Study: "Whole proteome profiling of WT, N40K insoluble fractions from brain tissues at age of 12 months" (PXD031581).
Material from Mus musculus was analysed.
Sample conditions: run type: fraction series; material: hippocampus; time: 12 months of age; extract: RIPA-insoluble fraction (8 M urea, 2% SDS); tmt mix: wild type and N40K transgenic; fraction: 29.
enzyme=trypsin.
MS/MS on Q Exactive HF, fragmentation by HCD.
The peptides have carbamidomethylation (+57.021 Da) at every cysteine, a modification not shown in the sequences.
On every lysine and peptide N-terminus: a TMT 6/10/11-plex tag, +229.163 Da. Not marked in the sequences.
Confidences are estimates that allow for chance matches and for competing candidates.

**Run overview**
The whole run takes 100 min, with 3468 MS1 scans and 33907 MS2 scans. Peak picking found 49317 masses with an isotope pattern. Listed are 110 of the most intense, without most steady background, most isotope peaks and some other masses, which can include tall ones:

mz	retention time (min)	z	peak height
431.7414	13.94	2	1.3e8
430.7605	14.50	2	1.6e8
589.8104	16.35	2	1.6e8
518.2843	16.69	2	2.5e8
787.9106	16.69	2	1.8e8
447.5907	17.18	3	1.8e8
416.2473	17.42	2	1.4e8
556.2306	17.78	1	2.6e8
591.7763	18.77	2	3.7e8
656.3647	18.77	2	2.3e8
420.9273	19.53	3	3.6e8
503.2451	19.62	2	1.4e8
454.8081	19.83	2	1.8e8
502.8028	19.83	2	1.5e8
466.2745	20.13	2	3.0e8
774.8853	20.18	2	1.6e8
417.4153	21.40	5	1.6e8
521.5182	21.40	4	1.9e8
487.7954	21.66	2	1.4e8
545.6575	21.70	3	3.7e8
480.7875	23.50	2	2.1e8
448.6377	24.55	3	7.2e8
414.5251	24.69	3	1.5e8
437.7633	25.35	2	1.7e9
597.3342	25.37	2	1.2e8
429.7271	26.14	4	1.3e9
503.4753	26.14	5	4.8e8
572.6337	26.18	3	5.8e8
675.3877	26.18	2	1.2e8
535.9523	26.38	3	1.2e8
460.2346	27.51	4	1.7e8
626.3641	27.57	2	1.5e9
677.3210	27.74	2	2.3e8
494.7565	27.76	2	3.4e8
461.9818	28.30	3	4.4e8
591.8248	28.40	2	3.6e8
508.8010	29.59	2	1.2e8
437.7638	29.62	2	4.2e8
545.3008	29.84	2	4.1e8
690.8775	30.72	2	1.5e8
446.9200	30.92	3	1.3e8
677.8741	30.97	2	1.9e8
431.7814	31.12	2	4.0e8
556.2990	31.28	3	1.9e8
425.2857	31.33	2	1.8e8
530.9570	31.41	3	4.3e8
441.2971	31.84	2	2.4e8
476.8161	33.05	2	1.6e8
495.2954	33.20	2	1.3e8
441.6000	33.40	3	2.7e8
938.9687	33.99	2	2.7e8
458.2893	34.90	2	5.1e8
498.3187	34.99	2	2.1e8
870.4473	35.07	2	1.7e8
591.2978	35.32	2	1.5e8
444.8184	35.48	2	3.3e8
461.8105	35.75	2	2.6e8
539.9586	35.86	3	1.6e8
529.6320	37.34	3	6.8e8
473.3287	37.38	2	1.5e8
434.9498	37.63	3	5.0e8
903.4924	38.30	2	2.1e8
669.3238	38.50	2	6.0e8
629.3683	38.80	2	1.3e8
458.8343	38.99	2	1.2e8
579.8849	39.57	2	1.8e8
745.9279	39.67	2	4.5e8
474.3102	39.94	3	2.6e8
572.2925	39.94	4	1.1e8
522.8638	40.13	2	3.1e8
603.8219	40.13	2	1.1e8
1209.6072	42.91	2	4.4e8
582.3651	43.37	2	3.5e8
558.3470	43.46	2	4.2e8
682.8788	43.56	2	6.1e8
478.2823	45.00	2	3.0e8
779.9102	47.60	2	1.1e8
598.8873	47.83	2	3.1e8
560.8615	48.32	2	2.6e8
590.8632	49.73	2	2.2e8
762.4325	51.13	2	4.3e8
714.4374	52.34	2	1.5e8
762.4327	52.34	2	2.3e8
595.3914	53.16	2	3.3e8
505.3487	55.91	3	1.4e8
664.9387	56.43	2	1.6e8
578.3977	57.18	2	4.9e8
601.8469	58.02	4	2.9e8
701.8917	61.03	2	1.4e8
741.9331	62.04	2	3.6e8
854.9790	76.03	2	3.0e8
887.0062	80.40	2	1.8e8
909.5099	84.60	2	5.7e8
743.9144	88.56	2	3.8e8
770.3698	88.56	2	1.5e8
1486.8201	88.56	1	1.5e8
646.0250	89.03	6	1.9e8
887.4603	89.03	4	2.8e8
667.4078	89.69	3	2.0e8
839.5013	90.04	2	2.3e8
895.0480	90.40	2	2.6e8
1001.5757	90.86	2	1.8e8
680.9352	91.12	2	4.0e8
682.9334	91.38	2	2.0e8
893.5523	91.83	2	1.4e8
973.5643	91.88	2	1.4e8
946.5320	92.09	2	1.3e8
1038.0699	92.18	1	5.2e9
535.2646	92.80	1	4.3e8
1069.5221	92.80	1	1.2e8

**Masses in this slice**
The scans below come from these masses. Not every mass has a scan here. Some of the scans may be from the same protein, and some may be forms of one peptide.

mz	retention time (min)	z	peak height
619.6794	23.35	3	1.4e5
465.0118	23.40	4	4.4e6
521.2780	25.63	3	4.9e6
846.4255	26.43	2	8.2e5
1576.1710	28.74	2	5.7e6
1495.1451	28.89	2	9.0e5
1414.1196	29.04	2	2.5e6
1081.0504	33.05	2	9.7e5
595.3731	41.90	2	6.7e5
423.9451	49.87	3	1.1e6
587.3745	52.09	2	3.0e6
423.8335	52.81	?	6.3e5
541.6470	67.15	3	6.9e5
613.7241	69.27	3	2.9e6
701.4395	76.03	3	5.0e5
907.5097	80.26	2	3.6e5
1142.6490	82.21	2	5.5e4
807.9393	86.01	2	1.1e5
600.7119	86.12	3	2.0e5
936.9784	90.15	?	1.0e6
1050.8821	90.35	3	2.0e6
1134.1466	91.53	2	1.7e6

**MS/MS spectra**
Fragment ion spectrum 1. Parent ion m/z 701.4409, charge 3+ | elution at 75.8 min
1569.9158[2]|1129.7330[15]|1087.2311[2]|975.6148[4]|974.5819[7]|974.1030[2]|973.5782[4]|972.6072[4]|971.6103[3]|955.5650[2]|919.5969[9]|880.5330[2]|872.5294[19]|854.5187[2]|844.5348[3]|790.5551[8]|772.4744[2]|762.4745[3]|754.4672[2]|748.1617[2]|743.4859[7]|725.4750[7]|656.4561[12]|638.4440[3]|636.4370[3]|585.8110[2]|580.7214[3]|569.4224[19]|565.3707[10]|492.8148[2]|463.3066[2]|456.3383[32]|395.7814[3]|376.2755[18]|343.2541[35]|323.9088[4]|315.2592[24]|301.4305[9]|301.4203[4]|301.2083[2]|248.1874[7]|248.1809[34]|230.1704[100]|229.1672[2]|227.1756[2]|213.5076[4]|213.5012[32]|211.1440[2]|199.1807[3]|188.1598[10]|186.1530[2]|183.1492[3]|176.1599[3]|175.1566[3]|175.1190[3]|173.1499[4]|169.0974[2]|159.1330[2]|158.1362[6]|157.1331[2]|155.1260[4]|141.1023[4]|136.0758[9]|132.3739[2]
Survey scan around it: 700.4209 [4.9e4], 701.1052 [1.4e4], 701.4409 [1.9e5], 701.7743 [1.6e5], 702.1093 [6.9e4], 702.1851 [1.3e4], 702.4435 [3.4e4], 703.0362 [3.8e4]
Peak identities: 376.2755 = y1, 790.5551 = y3, 395.7814 = y3 2+, 919.5969 = y4, 1129.7330 = y6, 565.3707 = y6 2+, 880.5330 = y12 2+, 343.2541 = b1, 456.3383 = b2, 569.4224 = b3, 656.4561 = b4, 743.4859 = b5, 872.5294 = b6, 973.5782 = b7, 638.4440 = b4-H2O, 725.4750 = b5-H2O, 854.5187 = b6-H2O, 955.5650 = b7-H2O, 315.2592 = a1, 844.5348 = a6, 183.1492 = int(PI-CO), 199.1807 = int(LL-CO), 211.1440 = int(PI), 227.1756 = int(LL), 754.4672 = int(PIEGK), 230.1704 = tag ion
Assignment: LLLSSETPIEGKK
Chance of being right: 99%
From: Adipocyte plasma membrane-associated protein (Apmap, Q9D7N9)

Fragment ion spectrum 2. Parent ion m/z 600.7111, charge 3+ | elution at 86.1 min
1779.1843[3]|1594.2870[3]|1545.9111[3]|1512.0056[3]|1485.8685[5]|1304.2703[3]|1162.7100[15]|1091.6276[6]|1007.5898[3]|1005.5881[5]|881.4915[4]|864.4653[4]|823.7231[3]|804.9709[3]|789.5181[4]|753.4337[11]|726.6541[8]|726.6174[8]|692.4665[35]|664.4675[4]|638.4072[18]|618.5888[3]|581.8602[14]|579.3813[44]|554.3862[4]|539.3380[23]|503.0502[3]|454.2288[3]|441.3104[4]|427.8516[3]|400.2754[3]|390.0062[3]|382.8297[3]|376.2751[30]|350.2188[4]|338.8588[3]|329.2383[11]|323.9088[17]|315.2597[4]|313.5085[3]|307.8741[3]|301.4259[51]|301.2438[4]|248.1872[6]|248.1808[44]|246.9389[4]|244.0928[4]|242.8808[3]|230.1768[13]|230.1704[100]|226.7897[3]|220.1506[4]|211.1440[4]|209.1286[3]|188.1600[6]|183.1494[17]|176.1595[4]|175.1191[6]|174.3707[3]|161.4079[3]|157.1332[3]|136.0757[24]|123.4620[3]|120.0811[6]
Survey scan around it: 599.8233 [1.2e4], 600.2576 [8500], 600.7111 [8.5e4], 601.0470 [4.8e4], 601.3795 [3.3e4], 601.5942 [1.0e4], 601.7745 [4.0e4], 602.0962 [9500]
Peak identities: none made
Assignment: unknown

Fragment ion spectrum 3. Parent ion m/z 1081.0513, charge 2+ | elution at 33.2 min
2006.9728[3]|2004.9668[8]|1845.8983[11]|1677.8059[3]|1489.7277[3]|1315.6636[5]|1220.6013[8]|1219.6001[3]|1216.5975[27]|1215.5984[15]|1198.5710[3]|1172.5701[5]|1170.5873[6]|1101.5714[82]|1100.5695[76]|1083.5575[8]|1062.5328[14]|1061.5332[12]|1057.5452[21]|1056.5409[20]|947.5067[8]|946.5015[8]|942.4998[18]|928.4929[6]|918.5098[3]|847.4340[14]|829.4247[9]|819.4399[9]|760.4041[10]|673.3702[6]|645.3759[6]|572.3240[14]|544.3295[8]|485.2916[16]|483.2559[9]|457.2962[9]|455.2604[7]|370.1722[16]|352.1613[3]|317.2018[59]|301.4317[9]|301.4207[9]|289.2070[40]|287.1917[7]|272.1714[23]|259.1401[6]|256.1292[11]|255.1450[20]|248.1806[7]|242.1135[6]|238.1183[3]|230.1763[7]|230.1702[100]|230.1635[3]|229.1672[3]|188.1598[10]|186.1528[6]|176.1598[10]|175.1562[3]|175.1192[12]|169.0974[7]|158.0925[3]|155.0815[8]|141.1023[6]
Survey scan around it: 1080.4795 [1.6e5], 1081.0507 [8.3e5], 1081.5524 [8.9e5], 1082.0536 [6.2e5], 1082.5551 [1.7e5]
Peak identities: 175.1192 = y1, 272.1714 = y2, 942.4998 = y9, 1100.5695 = y11, 1215.5984 = y12, 317.2018 = b1, 485.2916 = b3, 572.3240 = b4, 673.3702 = b5, 760.4041 = b6, 847.4340 = b7, 946.5015 = b8, 1061.5332 = b9, 1219.6001 = b11, 158.0925 = y1-NH3, 255.1450 = y2-NH3, 1198.5710 = y12-NH3, 829.4247 = b7-H2O, 928.4929 = b8-H2O, 289.2070 = a1, 457.2962 = a3, 544.3295 = a4, 645.3759 = a5, 819.4399 = a7, 918.5098 = a8, 141.1023 = int(PA-CO), 155.0815 = int(PG), 169.0974 = int(PA), 238.1183 = int(PAS-H2O), 242.1135 = int(PGS), 256.1292 = int(PAS), 370.1722 = int(PGSQ), 483.2559 = int(PGSQL), 230.1702 = tag ion, 947.5067 = b8 13C, 1062.5328 = b9 13C, 1101.5714 = y11 13C
Assignment: SPASTSSVN(+0.98)GTPGSQLSTPR
Chance of being right: 99%
From: Serine/threonine-protein kinase DCLK1 (Dclk1, Q9JLM8)

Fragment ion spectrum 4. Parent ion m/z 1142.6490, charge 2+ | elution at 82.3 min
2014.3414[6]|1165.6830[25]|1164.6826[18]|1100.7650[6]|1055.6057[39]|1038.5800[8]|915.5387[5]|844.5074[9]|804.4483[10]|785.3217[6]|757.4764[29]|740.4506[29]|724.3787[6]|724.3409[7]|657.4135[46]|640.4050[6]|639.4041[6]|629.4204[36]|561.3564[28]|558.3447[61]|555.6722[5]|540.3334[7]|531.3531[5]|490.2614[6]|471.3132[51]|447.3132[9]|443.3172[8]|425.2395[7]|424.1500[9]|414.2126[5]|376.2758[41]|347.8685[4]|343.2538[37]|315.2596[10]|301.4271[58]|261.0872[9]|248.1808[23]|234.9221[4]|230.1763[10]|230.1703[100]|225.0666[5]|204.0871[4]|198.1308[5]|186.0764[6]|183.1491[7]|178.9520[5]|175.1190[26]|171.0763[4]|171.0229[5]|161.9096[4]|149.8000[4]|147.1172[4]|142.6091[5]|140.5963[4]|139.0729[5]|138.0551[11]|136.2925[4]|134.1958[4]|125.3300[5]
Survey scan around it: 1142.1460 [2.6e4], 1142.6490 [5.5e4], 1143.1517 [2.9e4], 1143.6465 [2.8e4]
Peak identities: 376.2758 = y1, 447.3132 = y2, 561.3564 = y3, 757.4764 = y5, 844.5074 = y6, 1055.6057 = y8, 343.2538 = b1, 471.3132 = b2, 558.3447 = b3, 657.4135 = b4, 804.4483 = b5, 740.4506 = y5-NH3, 1038.5800 = y8-NH3, 540.3334 = b3-H2O, 639.4041 = b4-H2O, 1164.6826 = b9-CH4SO, 315.2596 = a1, 443.3172 = a2, 629.4204 = a4, 425.2395 = int(PLVD), 230.1703 = tag ion, 640.4050 = b4-H2O 13C, 1165.6830 = b9-CH4SO 13C
Assignment: LQSVM(+15.99)PLVDPNSPVNAK via the M+1 peak
Chance of being right: 98%
From: Protein furry homolog (Fry, E9Q8I9)

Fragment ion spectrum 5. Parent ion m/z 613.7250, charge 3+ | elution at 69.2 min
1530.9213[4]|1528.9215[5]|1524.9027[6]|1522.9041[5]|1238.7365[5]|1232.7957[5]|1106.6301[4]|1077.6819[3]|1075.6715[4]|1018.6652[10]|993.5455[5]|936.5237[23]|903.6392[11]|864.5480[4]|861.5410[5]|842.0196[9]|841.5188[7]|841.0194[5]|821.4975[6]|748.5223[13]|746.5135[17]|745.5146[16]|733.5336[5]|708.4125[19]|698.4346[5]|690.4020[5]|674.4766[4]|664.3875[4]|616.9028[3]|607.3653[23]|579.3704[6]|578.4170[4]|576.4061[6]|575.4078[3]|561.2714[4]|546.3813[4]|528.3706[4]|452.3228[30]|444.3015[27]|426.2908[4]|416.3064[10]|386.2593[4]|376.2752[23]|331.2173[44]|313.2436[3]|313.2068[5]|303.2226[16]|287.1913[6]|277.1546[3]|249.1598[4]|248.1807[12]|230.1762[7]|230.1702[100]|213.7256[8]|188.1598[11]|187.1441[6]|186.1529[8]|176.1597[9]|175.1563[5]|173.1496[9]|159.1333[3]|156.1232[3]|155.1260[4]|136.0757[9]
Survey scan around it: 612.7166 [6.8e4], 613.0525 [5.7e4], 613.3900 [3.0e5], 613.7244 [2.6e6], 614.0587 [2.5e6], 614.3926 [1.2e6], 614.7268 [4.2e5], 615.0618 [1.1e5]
Peak identities: 376.2752 = y1, 733.5336 = y2, 903.6392 = y4, 452.3228 = y4 2+, 1018.6652 = y5, 1232.7957 = y7, 616.9028 = y7 2+, 698.4346 = y8 2+, 331.2173 = b1, 444.3015 = b2, 607.3653 = b3, 708.4125 = b4, 821.4975 = b5, 936.5237 = b6, 993.5455 = b7, 1106.6301 = b8, 426.2908 = b2-H2O, 690.4020 = b4-H2O, 303.2226 = a1, 416.3064 = a2, 579.3704 = a3, 249.1598 = int(IY-CO), 277.1546 = int(IY), 528.3706 = int(GLK), 136.0757 = imm Y, 230.1702 = tag ion
Assignment: TIYTIDGLKK
Chance of being right: 99%
From: Serine/threonine-protein kinase DCLK1 (Dclk1, Q9JLM8)

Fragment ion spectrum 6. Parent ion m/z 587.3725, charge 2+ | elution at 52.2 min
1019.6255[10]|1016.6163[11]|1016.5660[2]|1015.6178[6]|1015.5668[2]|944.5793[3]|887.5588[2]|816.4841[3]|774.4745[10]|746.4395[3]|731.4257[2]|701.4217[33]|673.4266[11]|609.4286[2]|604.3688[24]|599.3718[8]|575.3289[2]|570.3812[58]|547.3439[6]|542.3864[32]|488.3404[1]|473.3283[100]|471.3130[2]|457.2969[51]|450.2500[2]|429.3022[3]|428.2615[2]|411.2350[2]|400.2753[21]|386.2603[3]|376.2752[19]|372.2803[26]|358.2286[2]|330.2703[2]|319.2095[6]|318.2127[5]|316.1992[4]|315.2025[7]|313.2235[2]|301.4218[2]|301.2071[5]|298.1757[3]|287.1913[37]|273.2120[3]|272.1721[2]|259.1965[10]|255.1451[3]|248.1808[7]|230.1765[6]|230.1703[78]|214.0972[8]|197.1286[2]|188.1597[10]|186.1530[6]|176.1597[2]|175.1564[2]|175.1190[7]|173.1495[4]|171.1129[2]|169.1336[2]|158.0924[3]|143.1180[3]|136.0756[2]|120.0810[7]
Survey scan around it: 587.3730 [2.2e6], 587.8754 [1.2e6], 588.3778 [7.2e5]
Peak identities: 376.2752 = y1, 473.3283 = y2, 604.3688 = y3, 774.4745 = y5, 887.5588 = y6, 287.1913 = b1, 400.2753 = b2, 457.2969 = b3, 570.3812 = b4, 701.4217 = b5, 259.1965 = a1, 372.2803 = a2, 429.3022 = a3, 542.3864 = a4, 673.4266 = a5, 143.1180 = int(IG-CO), 171.1129 = int(IG), 230.1703 = tag ion
Assignment: GIGIMPK
Chance of being right: 90%
From: Coronin-2A (Coro2a, Q8C0P5)

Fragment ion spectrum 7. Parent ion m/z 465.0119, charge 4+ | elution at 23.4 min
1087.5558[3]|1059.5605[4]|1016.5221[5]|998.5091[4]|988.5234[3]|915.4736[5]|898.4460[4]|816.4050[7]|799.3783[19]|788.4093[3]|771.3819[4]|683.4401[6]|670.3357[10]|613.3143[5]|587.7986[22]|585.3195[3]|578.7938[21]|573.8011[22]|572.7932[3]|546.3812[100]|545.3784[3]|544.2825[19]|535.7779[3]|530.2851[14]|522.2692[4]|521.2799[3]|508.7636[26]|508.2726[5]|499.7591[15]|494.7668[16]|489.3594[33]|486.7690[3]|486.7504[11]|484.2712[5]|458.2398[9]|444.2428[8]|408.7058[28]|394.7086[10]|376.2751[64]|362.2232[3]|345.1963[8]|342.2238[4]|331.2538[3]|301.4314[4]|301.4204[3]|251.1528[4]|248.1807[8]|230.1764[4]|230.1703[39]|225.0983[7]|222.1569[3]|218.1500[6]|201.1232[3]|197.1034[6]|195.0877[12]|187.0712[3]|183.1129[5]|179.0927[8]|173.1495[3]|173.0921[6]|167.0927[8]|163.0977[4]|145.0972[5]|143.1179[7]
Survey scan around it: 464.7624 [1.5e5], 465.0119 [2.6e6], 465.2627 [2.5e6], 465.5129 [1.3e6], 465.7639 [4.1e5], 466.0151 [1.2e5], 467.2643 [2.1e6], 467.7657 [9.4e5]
Peak identities: 376.2751 = y1, 489.3594 = y2, 546.3812 = y3, 683.4401 = y4, 342.2238 = y4 2+, 345.1963 = b1, 251.1528 = b2 2+, 816.4050 = b5, 408.7058 = b5 2+, 915.4736 = b6, 458.2398 = b6 2+, 1016.5221 = b7, 508.7636 = b7 2+, 1087.5558 = b8, 544.2825 = b8 2+, 587.7986 = b9 2+, 484.2712 = b2-NH3, 613.3143 = b3-NH3, 670.3357 = b4-NH3, 799.3783 = b5-NH3, 898.4460 = b6-NH3, 998.5091 = b7-H2O, 499.7591 = b7-H2O 2+, 578.7938 = b9-H2O 2+, 788.4093 = a5, 988.5234 = a7, 1059.5605 = a8, 145.0972 = int(TA-CO), 167.0927 = int(HG-CO), 173.0921 = int(TA), 183.1129 = int(VT-H2O), 187.0712 = int(EG), 195.0877 = int(HG), 197.1034 = int(SH-CO), 201.1232 = int(VT), 225.0983 = int(SH), 230.1703 = tag ion
Assignment: DREGEVTASHGLK
Chance of being right: 99%
From: Protein furry homolog (Fry, E9Q8I9)

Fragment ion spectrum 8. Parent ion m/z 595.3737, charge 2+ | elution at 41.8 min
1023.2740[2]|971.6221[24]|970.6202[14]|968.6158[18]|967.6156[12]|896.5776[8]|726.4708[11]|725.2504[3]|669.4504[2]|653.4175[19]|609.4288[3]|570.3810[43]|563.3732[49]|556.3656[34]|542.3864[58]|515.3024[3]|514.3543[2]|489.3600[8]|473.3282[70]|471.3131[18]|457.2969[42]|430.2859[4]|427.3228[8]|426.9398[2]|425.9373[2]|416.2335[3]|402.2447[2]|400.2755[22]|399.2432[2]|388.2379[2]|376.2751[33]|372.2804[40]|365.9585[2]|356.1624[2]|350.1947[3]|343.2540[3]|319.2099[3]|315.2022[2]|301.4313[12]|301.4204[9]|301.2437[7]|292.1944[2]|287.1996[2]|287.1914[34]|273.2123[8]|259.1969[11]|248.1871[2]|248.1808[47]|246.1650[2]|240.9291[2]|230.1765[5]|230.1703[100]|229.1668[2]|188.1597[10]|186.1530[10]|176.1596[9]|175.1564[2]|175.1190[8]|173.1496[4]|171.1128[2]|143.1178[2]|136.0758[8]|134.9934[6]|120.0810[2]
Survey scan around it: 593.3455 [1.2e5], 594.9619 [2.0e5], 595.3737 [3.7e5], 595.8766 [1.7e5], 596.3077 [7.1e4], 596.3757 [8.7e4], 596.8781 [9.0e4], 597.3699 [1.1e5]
Compared with scan 6, this peptide measures about 16.00 Da heavier. Shared peaks include that scan's b1, b2, b3, b4, y1 and y2.
Peak identities: 376.2751 = y1, 473.3282 = y2, 287.1914 = b1, 400.2755 = b2, 457.2969 = b3, 570.3810 = b4, 556.3656 = y3-CH4SO, 669.4504 = y4-CH4SO, 726.4708 = y5-CH4SO, 653.4175 = b5-CH4SO, 259.1969 = a1, 372.2804 = a2, 542.3864 = a4, 563.3732 = p-CH4SO 2+, 230.1703 = tag ion
Assignment: GIGIM(+15.99)PK
Chance of being right: 98%
From: Coronin-2A (Coro2a, Q8C0P5)

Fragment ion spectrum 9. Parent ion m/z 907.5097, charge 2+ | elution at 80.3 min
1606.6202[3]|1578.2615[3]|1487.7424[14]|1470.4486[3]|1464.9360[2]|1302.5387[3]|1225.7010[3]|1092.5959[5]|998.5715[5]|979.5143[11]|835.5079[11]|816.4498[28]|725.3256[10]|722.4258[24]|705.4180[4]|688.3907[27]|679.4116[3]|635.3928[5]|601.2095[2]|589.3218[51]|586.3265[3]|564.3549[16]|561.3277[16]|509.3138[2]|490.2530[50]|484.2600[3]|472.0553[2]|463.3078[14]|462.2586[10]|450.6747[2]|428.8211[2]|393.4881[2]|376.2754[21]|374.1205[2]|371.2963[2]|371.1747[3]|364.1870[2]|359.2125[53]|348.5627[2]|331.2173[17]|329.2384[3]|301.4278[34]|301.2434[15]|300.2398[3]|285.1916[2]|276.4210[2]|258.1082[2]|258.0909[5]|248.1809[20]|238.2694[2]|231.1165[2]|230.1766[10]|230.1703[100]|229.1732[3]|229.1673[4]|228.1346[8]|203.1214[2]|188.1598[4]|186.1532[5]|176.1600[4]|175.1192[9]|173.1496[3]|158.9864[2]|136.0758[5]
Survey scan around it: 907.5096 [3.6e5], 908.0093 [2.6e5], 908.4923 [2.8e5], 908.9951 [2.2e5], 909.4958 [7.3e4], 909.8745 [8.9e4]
Peak identities: 376.2754 = y1, 463.3078 = y2, 564.3549 = y3, 635.3928 = y4, 722.4258 = y5, 835.5079 = y6, 998.5715 = y7, 1225.7010 = y9, 359.2125 = b1, 490.2530 = b2, 589.3218 = b3, 688.3907 = b4, 816.4498 = b5, 979.5143 = b6, 1092.5959 = b7, 331.2173 = a1, 462.2586 = a2, 561.3277 = a3, 203.1214 = int(MV-CO), 228.1346 = int(VQ), 231.1165 = int(MV), 364.1870 = int(YIS), 136.0758 = imm Y, 230.1703 = tag ion
Assignment: EMVVQYISATSK
Chance of being right: 99%
From: Protein diaphanous homolog 2 (Diaph2, O70566)

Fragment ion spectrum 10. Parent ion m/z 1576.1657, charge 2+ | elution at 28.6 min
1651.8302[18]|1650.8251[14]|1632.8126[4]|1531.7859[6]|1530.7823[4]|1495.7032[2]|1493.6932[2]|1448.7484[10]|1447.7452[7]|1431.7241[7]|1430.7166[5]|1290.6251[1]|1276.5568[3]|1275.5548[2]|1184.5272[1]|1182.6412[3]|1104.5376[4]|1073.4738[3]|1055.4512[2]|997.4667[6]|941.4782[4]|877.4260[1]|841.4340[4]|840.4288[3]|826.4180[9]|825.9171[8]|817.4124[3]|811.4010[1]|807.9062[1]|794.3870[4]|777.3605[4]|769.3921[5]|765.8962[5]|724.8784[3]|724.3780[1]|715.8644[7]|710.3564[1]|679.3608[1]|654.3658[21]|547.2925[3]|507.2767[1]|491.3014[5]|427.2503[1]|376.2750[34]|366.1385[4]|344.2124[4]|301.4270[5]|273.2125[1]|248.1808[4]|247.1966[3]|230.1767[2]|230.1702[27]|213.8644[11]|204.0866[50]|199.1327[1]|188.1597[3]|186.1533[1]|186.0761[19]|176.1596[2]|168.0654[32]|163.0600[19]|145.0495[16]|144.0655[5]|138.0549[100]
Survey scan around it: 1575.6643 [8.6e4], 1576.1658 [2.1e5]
Peak identities: 376.2750 = y1, 491.3014 = y2, 654.3658 = y3, 769.3921 = y4, 840.4288 = y5, 941.4782 = y6, 1104.5376 = y7, 344.2124 = b1, 507.2767 = b2, 679.3608 = b4, 794.3870 = b5, 777.3605 = b5-NH3, 1055.4512 = b7-NH3, 138.0549 = oxonium HexNAc fragment, 144.0655 = oxonium HexNAc fragment, 168.0654 = oxonium HexNAc-2H2O, 186.0761 = oxonium HexNAc-H2O, 204.0866 = oxonium HexNAc, 366.1385 = oxonium HexHexNAc, 724.3780 = Y0 2+, 825.9171 = Y1 2+, 1447.7452 = Y0, 1650.8251 = Y1, 230.1702 = tag ion, 724.8784 = Y0 2+ 13C, 826.4180 = Y1 2+ 13C, 841.4340 = y5 13C, 1448.7484 = Y0 13C, 1651.8302 = Y1 13C
Assignment: N(+1702.58)YTADYDK via the M+1 peak
Chance of being right: 90%
From: Erlin-2 (Erlin2, Q8BFZ9) (or a close relative)

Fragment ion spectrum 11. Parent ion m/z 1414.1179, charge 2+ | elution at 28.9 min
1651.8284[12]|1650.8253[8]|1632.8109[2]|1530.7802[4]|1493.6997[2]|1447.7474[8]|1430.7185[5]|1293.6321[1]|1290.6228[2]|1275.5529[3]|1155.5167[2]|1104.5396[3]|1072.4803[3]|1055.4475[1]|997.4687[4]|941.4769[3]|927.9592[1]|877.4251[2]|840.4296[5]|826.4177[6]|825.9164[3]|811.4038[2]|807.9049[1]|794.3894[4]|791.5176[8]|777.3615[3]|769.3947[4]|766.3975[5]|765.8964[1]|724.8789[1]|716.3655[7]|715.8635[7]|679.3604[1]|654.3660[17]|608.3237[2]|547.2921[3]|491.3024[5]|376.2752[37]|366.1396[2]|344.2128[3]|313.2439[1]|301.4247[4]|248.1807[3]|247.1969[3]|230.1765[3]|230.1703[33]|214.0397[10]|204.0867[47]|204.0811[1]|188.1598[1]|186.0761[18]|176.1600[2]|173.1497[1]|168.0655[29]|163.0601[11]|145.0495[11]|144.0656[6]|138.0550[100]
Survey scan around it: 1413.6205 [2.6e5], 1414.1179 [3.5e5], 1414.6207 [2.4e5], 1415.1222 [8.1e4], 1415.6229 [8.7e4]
Peak identities: 376.2752 = y1, 491.3024 = y2, 654.3660 = y3, 769.3947 = y4, 840.4296 = y5, 941.4769 = y6, 1104.5396 = y7, 344.2128 = b1, 608.3237 = b3, 679.3604 = b4, 794.3894 = b5, 1072.4803 = b7, 777.3615 = b5-NH3, 1055.4475 = b7-NH3, 766.3975 = a5, 138.0550 = oxonium HexNAc fragment, 144.0656 = oxonium HexNAc fragment, 168.0655 = oxonium HexNAc-2H2O, 186.0761 = oxonium HexNAc-H2O, 204.0867 = oxonium HexNAc, 366.1396 = oxonium HexHexNAc, 825.9164 = Y1 2+, 1447.7474 = Y0, 1650.8253 = Y1, 230.1703 = tag ion, 826.4177 = Y1 2+ 13C, 1651.8284 = Y1 13C
Assignment: N(+1378.48)YTADYDK via the M+1 peak
Chance of being right: 90%
From: Erlin-2 (Erlin2, Q8BFZ9) (or a close relative)

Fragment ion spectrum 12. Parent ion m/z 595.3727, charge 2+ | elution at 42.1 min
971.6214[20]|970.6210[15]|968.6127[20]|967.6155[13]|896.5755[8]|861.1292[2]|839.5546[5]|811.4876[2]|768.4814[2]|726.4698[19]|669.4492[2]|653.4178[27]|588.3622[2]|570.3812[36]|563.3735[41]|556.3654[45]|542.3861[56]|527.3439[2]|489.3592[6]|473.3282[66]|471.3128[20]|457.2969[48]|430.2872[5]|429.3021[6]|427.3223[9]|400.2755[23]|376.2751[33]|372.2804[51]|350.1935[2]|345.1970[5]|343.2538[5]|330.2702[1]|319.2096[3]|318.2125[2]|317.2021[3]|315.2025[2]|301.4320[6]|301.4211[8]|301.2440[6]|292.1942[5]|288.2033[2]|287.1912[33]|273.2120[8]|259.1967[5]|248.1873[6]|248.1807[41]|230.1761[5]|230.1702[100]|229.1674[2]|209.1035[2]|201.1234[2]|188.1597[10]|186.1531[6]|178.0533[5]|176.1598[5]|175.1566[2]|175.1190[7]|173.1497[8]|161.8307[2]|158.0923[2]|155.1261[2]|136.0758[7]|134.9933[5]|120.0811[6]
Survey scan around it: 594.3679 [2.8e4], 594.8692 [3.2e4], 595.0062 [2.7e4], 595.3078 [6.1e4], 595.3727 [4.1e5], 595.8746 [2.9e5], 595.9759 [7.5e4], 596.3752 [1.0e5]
Same precursor as scan 8 and at about the same time. Shared peaks include that scan's b1, b2, b3, b4, y1 and y2.
Peak identities: 376.2751 = y1, 473.3282 = y2, 287.1912 = b1, 400.2755 = b2, 457.2969 = b3, 570.3812 = b4, 556.3654 = y3-CH4SO, 669.4492 = y4-CH4SO, 726.4698 = y5-CH4SO, 839.5546 = y6-CH4SO, 653.4178 = b5-CH4SO, 259.1967 = a1, 372.2804 = a2, 429.3021 = a3, 542.3861 = a4, 563.3735 = p-CH4SO 2+, 230.1702 = tag ion
Assignment: GIGIM(+15.99)PK
Chance of being right: 98%
From: Coronin-2A (Coro2a, Q8C0P5)

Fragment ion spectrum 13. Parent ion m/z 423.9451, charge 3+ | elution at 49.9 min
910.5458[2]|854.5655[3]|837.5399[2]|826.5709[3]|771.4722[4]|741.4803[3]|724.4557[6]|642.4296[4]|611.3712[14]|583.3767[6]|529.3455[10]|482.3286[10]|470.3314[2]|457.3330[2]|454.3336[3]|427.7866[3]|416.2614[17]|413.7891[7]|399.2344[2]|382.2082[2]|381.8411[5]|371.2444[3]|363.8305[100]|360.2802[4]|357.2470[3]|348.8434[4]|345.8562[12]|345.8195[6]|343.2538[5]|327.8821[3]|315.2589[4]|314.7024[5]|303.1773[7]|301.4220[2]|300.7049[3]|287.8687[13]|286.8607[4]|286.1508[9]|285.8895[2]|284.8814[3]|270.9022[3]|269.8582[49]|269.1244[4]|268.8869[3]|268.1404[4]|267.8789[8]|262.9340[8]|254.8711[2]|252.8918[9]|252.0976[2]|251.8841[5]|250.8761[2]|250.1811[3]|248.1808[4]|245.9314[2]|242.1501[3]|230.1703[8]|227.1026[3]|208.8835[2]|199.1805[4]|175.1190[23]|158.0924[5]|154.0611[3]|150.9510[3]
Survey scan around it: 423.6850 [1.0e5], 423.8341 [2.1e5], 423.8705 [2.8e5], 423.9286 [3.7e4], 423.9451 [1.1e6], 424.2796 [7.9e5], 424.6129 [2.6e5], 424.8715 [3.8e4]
Peak identities: 175.1190 = y1, 303.1773 = y2, 416.2614 = y3, 529.3455 = y4, 642.4296 = y5, 771.4722 = y6, 343.2538 = b1, 250.1811 = b2 2+, 314.7024 = b3 2+, 741.4803 = b4, 371.2444 = b4 2+, 854.5655 = b5, 427.7866 = b5 2+, 158.0924 = y1-NH3, 286.1508 = y2-NH3, 399.2344 = y3-NH3, 910.5458 = y7-NH3, 482.3286 = b2-NH3, 611.3712 = b3-NH3, 724.4557 = b4-NH3, 837.5399 = b5-NH3, 315.2589 = a1, 826.5709 = a5, 230.1703 = tag ion
Assignment: LRELLIQR
Chance of being right: 99%
From: Coronin-2A (Coro2a, Q8C0P5)

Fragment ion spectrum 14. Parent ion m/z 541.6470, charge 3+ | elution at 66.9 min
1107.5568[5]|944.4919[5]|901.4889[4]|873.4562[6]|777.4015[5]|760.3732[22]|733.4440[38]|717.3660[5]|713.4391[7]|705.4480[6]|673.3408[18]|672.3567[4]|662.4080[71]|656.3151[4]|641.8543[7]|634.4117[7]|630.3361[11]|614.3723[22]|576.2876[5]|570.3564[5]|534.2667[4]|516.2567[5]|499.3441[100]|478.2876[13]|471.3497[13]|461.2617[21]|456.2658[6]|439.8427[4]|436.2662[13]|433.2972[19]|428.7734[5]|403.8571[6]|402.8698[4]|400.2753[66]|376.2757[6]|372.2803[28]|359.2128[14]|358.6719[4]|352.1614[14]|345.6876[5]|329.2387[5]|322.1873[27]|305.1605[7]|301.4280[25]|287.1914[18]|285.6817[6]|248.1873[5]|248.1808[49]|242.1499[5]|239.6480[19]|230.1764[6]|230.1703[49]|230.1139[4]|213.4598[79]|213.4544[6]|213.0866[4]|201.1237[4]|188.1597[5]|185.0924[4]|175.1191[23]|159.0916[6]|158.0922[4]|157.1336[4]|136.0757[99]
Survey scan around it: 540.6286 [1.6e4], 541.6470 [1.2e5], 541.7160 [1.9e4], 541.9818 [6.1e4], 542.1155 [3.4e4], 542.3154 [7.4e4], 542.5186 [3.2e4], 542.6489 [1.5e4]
Peak identities: 175.1191 = y1, 322.1873 = y2, 478.2876 = y3, 239.6480 = y3 2+, 345.6876 = y5 2+, 777.4015 = y6, 287.1914 = b1, 400.2753 = b2, 499.3441 = b3, 662.4080 = b4, 733.4440 = b5, 158.0922 = y1-NH3, 305.1605 = y2-NH3, 461.2617 = y3-NH3, 576.2876 = y4-NH3, 672.3567 = y5-H2O, 673.3408 = y5-NH3, 760.3732 = y6-NH3, 873.4562 = y7-NH3, 944.4919 = y8-NH3, 1107.5568 = y9-NH3, 372.2803 = a2, 471.3497 = a3, 634.4117 = a4, 705.4480 = a5, 185.0924 = int(SP), 201.1237 = int(IS), 213.0866 = int(PD), 516.2567 = int(PDRF), 136.0757 = imm Y, 230.1703 = tag ion
Assignment: GIVYAISPDRFR
Chance of being right: 99%
From: Serine/threonine-protein kinase DCLK1 (Dclk1, Q9JLM8)

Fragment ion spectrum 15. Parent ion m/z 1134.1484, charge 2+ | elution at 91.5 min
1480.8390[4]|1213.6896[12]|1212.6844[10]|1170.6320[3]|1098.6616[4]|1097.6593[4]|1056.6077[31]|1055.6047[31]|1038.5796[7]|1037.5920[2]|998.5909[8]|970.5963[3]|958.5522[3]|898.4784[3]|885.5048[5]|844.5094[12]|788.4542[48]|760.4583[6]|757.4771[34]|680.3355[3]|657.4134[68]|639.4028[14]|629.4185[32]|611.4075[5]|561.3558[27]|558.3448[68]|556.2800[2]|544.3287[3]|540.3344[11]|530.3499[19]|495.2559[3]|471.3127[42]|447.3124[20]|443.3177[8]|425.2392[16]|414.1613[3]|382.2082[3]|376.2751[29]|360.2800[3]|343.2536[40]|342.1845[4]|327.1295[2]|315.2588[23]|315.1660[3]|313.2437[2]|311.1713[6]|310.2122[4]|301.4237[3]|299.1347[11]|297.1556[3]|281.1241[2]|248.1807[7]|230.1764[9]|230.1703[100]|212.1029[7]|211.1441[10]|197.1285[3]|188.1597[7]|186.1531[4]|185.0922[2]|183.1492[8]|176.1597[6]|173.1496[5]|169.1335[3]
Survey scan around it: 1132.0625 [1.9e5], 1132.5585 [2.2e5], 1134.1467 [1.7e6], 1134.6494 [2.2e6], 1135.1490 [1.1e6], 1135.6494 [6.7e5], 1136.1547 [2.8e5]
Peak identities: 376.2751 = y1, 447.3124 = y2, 561.3558 = y3, 757.4771 = y5, 844.5094 = y6, 958.5522 = y7, 1055.6047 = y8, 1170.6320 = y9, 343.2536 = b1, 471.3127 = b2, 558.3448 = b3, 657.4134 = b4, 788.4542 = b5, 885.5048 = b6, 998.5909 = b7, 1097.6593 = b8, 1212.6844 = b9, 544.3287 = y3-NH3, 1037.5920 = y8-H2O, 1038.5796 = y8-NH3, 540.3344 = b3-H2O, 639.4028 = b4-H2O, 315.2588 = a1, 443.3177 = a2, 530.3499 = a3, 629.4185 = a4, 760.4583 = a5, 970.5963 = a7, 169.1335 = int(PV-CO), 183.1492 = int(PL-CO), 185.0922 = int(SP), 197.1285 = int(PV), 211.1441 = int(PL), 212.1029 = int(PN), 281.1241 = int(PNS-H2O), 297.1556 = int(QSV-H2O), 299.1347 = int(PNS), 310.2122 = int(PLV), 311.1713 = int(PVN), 315.1660 = int(QSV), 327.1295 = int(DPN), 342.1845 = int(MPL), 382.2082 = int(PVNA), 414.1613 = int(DPNS), 425.2392 = int(PLVD), 495.2559 = int(PNSPV), 230.1703 = tag ion, 1056.6077 = y8 13C, 1098.6616 = b8 13C, 1213.6896 = b9 13C
Assignment: LQSVMPLVDPNSPVNAK
Chance of being right: 99%
From: Protein furry homolog (Fry, E9Q8I9)

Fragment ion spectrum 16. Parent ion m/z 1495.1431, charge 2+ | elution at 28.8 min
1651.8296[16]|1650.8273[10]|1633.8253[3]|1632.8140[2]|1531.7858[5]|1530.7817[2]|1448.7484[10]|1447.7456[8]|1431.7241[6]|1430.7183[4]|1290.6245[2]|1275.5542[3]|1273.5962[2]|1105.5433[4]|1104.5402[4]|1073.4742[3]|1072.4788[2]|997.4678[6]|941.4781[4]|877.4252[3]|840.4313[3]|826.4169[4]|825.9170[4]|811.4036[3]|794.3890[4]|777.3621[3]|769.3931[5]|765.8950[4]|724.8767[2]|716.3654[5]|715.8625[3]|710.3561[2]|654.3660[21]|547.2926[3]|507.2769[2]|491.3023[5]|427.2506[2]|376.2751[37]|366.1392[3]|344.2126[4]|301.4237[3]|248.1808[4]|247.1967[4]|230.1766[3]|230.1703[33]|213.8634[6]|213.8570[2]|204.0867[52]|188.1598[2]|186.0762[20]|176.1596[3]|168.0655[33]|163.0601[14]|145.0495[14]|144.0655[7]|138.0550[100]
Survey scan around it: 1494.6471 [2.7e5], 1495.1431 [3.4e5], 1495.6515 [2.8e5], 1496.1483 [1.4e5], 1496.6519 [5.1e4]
Peak identities: 376.2751 = y1, 491.3023 = y2, 654.3660 = y3, 769.3931 = y4, 840.4313 = y5, 941.4781 = y6, 1104.5402 = y7, 344.2126 = b1, 507.2769 = b2, 794.3890 = b5, 1072.4788 = b7, 777.3621 = b5-NH3, 138.0550 = oxonium HexNAc fragment, 144.0655 = oxonium HexNAc fragment, 168.0655 = oxonium HexNAc-2H2O, 186.0762 = oxonium HexNAc-H2O, 204.0867 = oxonium HexNAc, 366.1392 = oxonium HexHexNAc, 825.9170 = Y1 2+, 1447.7456 = Y0, 1650.8273 = Y1, 230.1703 = tag ion, 826.4169 = Y1 2+ 13C, 1073.4742 = b7 13C, 1105.5433 = y7 13C, 1448.7484 = Y0 13C, 1651.8296 = Y1 13C
Assignment: N(+1540.53)YTADYDK via the M+1 peak
Chance of being right: 90%
From: Erlin-2 (Erlin2, Q8BFZ9) (or a close relative)

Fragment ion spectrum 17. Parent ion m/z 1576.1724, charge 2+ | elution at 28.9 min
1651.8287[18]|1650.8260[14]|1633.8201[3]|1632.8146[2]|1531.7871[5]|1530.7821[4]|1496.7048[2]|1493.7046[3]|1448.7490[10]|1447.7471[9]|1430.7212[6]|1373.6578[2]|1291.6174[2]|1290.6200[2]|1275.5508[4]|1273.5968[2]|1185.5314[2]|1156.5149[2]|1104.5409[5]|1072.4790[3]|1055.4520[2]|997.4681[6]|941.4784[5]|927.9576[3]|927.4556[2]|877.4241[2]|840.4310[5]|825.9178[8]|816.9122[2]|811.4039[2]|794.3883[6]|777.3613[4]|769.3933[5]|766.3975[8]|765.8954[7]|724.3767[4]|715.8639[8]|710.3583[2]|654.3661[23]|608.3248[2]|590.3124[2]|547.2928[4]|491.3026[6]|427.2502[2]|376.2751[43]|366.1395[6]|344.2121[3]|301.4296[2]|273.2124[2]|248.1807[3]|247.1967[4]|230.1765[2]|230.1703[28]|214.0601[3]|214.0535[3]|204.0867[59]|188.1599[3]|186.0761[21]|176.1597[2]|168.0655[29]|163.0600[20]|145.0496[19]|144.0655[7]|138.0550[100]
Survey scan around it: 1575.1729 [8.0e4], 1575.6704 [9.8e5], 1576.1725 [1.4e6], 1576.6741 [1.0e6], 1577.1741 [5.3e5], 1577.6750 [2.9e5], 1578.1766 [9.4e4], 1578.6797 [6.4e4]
Peak identities: 376.2751 = y1, 491.3026 = y2, 654.3661 = y3, 769.3933 = y4, 840.4310 = y5, 941.4784 = y6, 1104.5409 = y7, 344.2121 = b1, 608.3248 = b3, 794.3883 = b5, 1072.4790 = b7, 590.3124 = b3-H2O, 777.3613 = b5-NH3, 1055.4520 = b7-NH3, 766.3975 = a5, 138.0550 = oxonium HexNAc fragment, 144.0655 = oxonium HexNAc fragment, 168.0655 = oxonium HexNAc-2H2O, 186.0761 = oxonium HexNAc-H2O, 204.0867 = oxonium HexNAc, 366.1395 = oxonium HexHexNAc, 724.3767 = Y0 2+, 825.9178 = Y1 2+, 927.4556 = Y2 2+, 1447.7471 = Y0, 1650.8260 = Y1, 230.1703 = tag ion, 927.9576 = Y2 2+ 13C, 1448.7490 = Y0 13C, 1651.8287 = Y1 13C
Assignment: N(+1702.58)YTADYDK via the M+1 peak
Chance of being right: 90%
From: Erlin-2 (Erlin2, Q8BFZ9) (or a close relative)

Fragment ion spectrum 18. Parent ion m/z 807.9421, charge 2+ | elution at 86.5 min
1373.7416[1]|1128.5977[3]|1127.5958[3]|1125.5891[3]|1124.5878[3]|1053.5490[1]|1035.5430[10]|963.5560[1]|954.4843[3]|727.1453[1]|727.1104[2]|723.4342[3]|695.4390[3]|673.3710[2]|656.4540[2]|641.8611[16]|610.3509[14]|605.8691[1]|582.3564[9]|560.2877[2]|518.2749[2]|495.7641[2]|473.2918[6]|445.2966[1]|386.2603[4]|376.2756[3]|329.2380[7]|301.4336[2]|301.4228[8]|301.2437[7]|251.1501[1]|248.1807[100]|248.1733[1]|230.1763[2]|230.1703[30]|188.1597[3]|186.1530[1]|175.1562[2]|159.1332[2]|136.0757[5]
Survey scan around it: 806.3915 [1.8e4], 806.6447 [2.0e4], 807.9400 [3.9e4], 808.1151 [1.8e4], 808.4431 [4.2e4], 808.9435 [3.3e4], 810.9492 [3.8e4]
Peak identities: none made
Assignment: not identified

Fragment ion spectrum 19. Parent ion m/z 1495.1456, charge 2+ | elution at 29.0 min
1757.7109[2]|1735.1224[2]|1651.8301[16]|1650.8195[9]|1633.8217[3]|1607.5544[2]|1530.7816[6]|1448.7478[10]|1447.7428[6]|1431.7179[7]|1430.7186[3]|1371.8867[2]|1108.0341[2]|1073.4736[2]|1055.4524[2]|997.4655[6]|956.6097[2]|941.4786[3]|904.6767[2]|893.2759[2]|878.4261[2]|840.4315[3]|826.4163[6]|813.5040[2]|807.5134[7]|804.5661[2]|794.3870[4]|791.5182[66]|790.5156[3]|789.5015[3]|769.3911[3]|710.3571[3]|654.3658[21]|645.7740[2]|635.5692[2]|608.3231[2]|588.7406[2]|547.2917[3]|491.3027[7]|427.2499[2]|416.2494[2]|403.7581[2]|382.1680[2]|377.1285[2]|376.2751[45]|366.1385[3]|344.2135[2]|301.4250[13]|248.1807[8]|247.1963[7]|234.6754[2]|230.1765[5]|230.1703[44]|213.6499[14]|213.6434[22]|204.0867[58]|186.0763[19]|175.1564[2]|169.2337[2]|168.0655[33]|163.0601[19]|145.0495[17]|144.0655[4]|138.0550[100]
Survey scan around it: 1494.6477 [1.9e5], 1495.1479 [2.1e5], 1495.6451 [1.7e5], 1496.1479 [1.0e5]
Peak identities: 376.2751 = y1, 491.3027 = y2, 654.3658 = y3, 769.3911 = y4, 840.4315 = y5, 941.4786 = y6, 344.2135 = b1, 608.3231 = b3, 794.3870 = b5, 1055.4524 = b7-NH3, 138.0550 = oxonium HexNAc fragment, 144.0655 = oxonium HexNAc fragment, 168.0655 = oxonium HexNAc-2H2O, 186.0763 = oxonium HexNAc-H2O, 204.0867 = oxonium HexNAc, 366.1385 = oxonium HexHexNAc, 1447.7428 = Y0, 1650.8195 = Y1, 230.1703 = tag ion, 1448.7478 = Y0 13C, 1651.8301 = Y1 13C
Assignment: N(+1540.53)YTADYDK via the M+1 peak
Chance of being right: 90%
From: Erlin-2 (Erlin2, Q8BFZ9) (or a close relative)

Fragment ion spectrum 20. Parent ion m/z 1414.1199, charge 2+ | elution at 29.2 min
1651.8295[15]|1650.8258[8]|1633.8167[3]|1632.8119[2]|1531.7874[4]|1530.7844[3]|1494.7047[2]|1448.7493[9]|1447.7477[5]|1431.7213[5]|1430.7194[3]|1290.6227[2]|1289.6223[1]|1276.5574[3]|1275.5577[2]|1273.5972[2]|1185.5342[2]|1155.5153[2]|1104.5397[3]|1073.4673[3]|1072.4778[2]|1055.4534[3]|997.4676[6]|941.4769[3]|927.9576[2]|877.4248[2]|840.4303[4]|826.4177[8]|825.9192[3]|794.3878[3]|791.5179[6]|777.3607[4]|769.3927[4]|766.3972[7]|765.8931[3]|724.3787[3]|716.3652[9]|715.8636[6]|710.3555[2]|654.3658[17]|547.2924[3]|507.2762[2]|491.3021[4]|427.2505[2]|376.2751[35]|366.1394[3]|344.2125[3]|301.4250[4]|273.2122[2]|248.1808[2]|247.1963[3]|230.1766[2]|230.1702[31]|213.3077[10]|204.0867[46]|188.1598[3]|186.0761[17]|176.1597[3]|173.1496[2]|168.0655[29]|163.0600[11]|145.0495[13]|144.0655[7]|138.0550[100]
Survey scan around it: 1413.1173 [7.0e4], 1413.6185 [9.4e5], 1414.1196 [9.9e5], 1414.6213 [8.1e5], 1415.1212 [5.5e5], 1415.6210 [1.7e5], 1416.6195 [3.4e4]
Peak identities: 376.2751 = y1, 491.3021 = y2, 654.3658 = y3, 769.3927 = y4, 840.4303 = y5, 941.4769 = y6, 1104.5397 = y7, 344.2125 = b1, 507.2762 = b2, 794.3878 = b5, 1072.4778 = b7, 777.3607 = b5-NH3, 1055.4534 = b7-NH3, 766.3972 = a5, 138.0550 = oxonium HexNAc fragment, 144.0655 = oxonium HexNAc fragment, 168.0655 = oxonium HexNAc-2H2O, 186.0761 = oxonium HexNAc-H2O, 204.0867 = oxonium HexNAc, 366.1394 = oxonium HexHexNAc, 724.3787 = Y0 2+, 825.9192 = Y1 2+, 1447.7477 = Y0, 1650.8258 = Y1, 230.1702 = tag ion, 826.4177 = Y1 2+ 13C, 1448.7493 = Y0 13C, 1651.8295 = Y1 13C
Assignment: N(+1378.48)YTADYDK via the M+1 peak
Chance of being right: 90%
From: Erlin-2 (Erlin2, Q8BFZ9) (or a close relative)

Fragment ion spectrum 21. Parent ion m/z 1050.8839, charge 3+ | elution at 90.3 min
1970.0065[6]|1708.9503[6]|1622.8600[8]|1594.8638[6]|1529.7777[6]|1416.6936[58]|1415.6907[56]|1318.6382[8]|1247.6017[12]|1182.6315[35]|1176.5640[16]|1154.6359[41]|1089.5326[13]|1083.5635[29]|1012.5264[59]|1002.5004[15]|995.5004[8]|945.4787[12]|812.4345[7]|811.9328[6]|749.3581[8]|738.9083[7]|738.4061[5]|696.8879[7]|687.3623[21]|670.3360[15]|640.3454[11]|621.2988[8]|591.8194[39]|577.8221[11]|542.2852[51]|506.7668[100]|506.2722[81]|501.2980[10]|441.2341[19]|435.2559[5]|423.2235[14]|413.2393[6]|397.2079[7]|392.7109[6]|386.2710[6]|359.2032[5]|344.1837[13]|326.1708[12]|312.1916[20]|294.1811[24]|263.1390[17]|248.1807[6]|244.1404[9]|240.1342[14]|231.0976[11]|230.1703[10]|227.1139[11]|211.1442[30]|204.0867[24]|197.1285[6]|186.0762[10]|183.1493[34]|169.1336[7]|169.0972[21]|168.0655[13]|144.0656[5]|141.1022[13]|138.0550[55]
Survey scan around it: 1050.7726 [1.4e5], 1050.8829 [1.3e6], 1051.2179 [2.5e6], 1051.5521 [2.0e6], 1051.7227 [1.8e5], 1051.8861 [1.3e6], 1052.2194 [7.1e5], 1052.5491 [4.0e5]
Peak identities: 263.1390 = y2, 506.2722 = y4, 621.2988 = y5, 749.3581 = y6, 945.4787 = y8, 1002.5004 = y9, 1089.5326 = y10, 1176.5640 = y11, 1247.6017 = y12, 1318.6382 = y13, 1415.6907 = y14, 386.2710 = b1, 501.2980 = b2, 687.3623 = b4, 344.1837 = b4 2+, 392.7109 = b5 2+, 1012.5264 = b7, 506.7668 = b7 2+, 1083.5635 = b8, 542.2852 = b8 2+, 1182.6315 = b9, 591.8194 = b9 2+, 640.3454 = b10 2+, 696.8879 = b11 2+, 1622.8600 = b13, 811.9328 = b13 2+, 670.3360 = b4-NH3, 995.5004 = b7-NH3, 738.4061 = b12-H2O 2+, 1154.6359 = a9, 1594.8638 = a13, 141.1022 = int(PA-CO), 169.0972 = int(PA), 169.1336 = int(VP-CO), 183.1493 = int(PI-CO), 197.1285 = int(VP), 211.1442 = int(PI), 231.0976 = int(TE), 240.1342 = int(PAA), 244.1404 = int(SR), 294.1811 = int(PLT-H2O), 312.1916 = int(PLT), 326.1708 = int(PID), 397.2079 = int(GEPI), 441.2341 = int(PLTE), 230.1703 = tag ion, 738.9083 = b12-H2O 2+ 13C, 812.4345 = b13 2+ 13C, 1416.6936 = y14 13C
Assignment: RDGEPIDAVPLTELPAASSGPVQDSRPF
Chance of being right: 99%
From: Immunoglobulin superfamily member 21 (Igsf21, Q7TNR6)

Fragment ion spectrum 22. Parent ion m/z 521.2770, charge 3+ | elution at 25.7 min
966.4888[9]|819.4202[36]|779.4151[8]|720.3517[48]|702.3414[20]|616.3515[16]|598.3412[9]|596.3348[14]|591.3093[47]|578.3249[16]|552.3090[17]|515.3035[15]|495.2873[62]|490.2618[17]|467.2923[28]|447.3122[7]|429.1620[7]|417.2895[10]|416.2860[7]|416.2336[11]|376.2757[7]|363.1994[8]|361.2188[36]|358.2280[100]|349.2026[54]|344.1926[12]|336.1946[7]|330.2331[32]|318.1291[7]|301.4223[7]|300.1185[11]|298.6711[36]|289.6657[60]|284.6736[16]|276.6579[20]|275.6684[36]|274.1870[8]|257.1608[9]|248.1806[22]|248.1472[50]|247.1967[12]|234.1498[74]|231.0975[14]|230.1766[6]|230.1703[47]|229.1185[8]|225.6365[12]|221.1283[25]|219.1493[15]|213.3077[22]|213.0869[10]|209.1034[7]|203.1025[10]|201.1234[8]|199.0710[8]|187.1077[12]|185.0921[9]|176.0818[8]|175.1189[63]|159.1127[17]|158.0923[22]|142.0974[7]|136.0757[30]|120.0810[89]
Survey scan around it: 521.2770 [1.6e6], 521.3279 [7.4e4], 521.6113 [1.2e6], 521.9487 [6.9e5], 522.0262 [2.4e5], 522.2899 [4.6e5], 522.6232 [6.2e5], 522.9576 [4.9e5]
Peak identities: 175.1189 = y1, 274.1870 = y2, 361.2188 = y3, 490.2618 = y4, 591.3093 = y5, 720.3517 = y6, 819.4202 = y7, 966.4888 = y8, 358.2280 = b1, 495.2873 = b2, 248.1472 = b2 2+, 596.3348 = b3, 298.6711 = b3 2+, 158.0923 = y1-NH3, 257.1608 = y2-NH3, 344.1926 = y3-NH3, 702.3414 = y6-H2O, 578.3249 = b3-H2O, 289.6657 = b3-H2O 2+, 363.1994 = b4-H2O 2+, 330.2331 = a1, 467.2923 = a2, 159.1127 = int(SV-CO), 187.1077 = int(SV), 201.1234 = int(VE-CO), 203.1025 = int(ET-CO), 213.0869 = int(ET-H2O), 229.1185 = int(VE), 231.0975 = int(ET), 300.1185 = int(TES-H2O), 318.1291 = int(TES), 120.0810 = imm F, 230.1703 = tag ion
Assignment: QHTFVETESVR
Chance of being right: 99%
From: Coatomer subunit delta (Arcn1, Q5XJY5)

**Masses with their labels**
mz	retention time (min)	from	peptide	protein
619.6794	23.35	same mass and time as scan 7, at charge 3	DREGEVTASHGLK	Fry
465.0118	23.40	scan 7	DREGEVTASHGLK	Fry
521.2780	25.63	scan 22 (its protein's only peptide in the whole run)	QHTFVETESVR	Arcn1 (rests on one peptide)
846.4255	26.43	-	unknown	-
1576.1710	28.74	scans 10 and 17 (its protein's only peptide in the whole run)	N(+1702.58)YTADYDK via the M+1 peak	Erlin2 (or a close relative) (rests on one peptide)
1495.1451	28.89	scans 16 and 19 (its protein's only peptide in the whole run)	N(+1540.53)YTADYDK via the M+1 peak	Erlin2 (or a close relative) (rests on one peptide)
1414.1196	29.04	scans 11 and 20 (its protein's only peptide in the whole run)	N(+1378.48)YTADYDK via the M+1 peak	Erlin2 (or a close relative) (rests on one peptide)
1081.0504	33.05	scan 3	SPASTSSVN(+0.98)GTPGSQLSTPR	Dclk1
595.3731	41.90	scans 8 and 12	GIGIM(+15.99)PK	Coro2a
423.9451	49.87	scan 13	LRELLIQR	Coro2a
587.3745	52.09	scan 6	GIGIMPK	Coro2a
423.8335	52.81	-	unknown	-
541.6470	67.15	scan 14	GIVYAISPDRFR	Dclk1
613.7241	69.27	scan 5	TIYTIDGLKK	Dclk1
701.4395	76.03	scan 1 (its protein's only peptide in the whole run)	LLLSSETPIEGKK	Apmap (rests on one peptide)
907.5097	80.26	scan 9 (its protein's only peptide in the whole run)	EMVVQYISATSK	Diaph2 (rests on one peptide)
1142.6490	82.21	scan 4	LQSVM(+15.99)PLVDPNSPVNAK via the M+1 peak	Fry
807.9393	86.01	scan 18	unknown	-
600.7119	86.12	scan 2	unknown	-
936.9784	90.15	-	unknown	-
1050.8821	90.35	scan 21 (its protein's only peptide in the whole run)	RDGEPIDAVPLTELPAASSGPVQDSRPF	Igsf21 (rests on one peptide)
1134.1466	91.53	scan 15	LQSVMPLVDPNSPVNAK	Fry

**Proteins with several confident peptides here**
- Scans 3, 5 and 14: 3 peptides of Serine/threonine-protein kinase DCLK1 (Dclk1, Q9JLM8). These scans cover residues 71-82, 107-116 and 307-326 of its 756 residues.
- Scans 4, 7 and 15: 2 peptides of Protein furry homolog (Fry, E9Q8I9). These scans cover residues 884-900 and 1390-1402 of its 3020 residues.
- Scans 6, 8, 12 and 13: 2 peptides of Coronin-2A (Coro2a, Q8C0P5). These scans cover residues 321-327 and 496-503 of its 524 residues.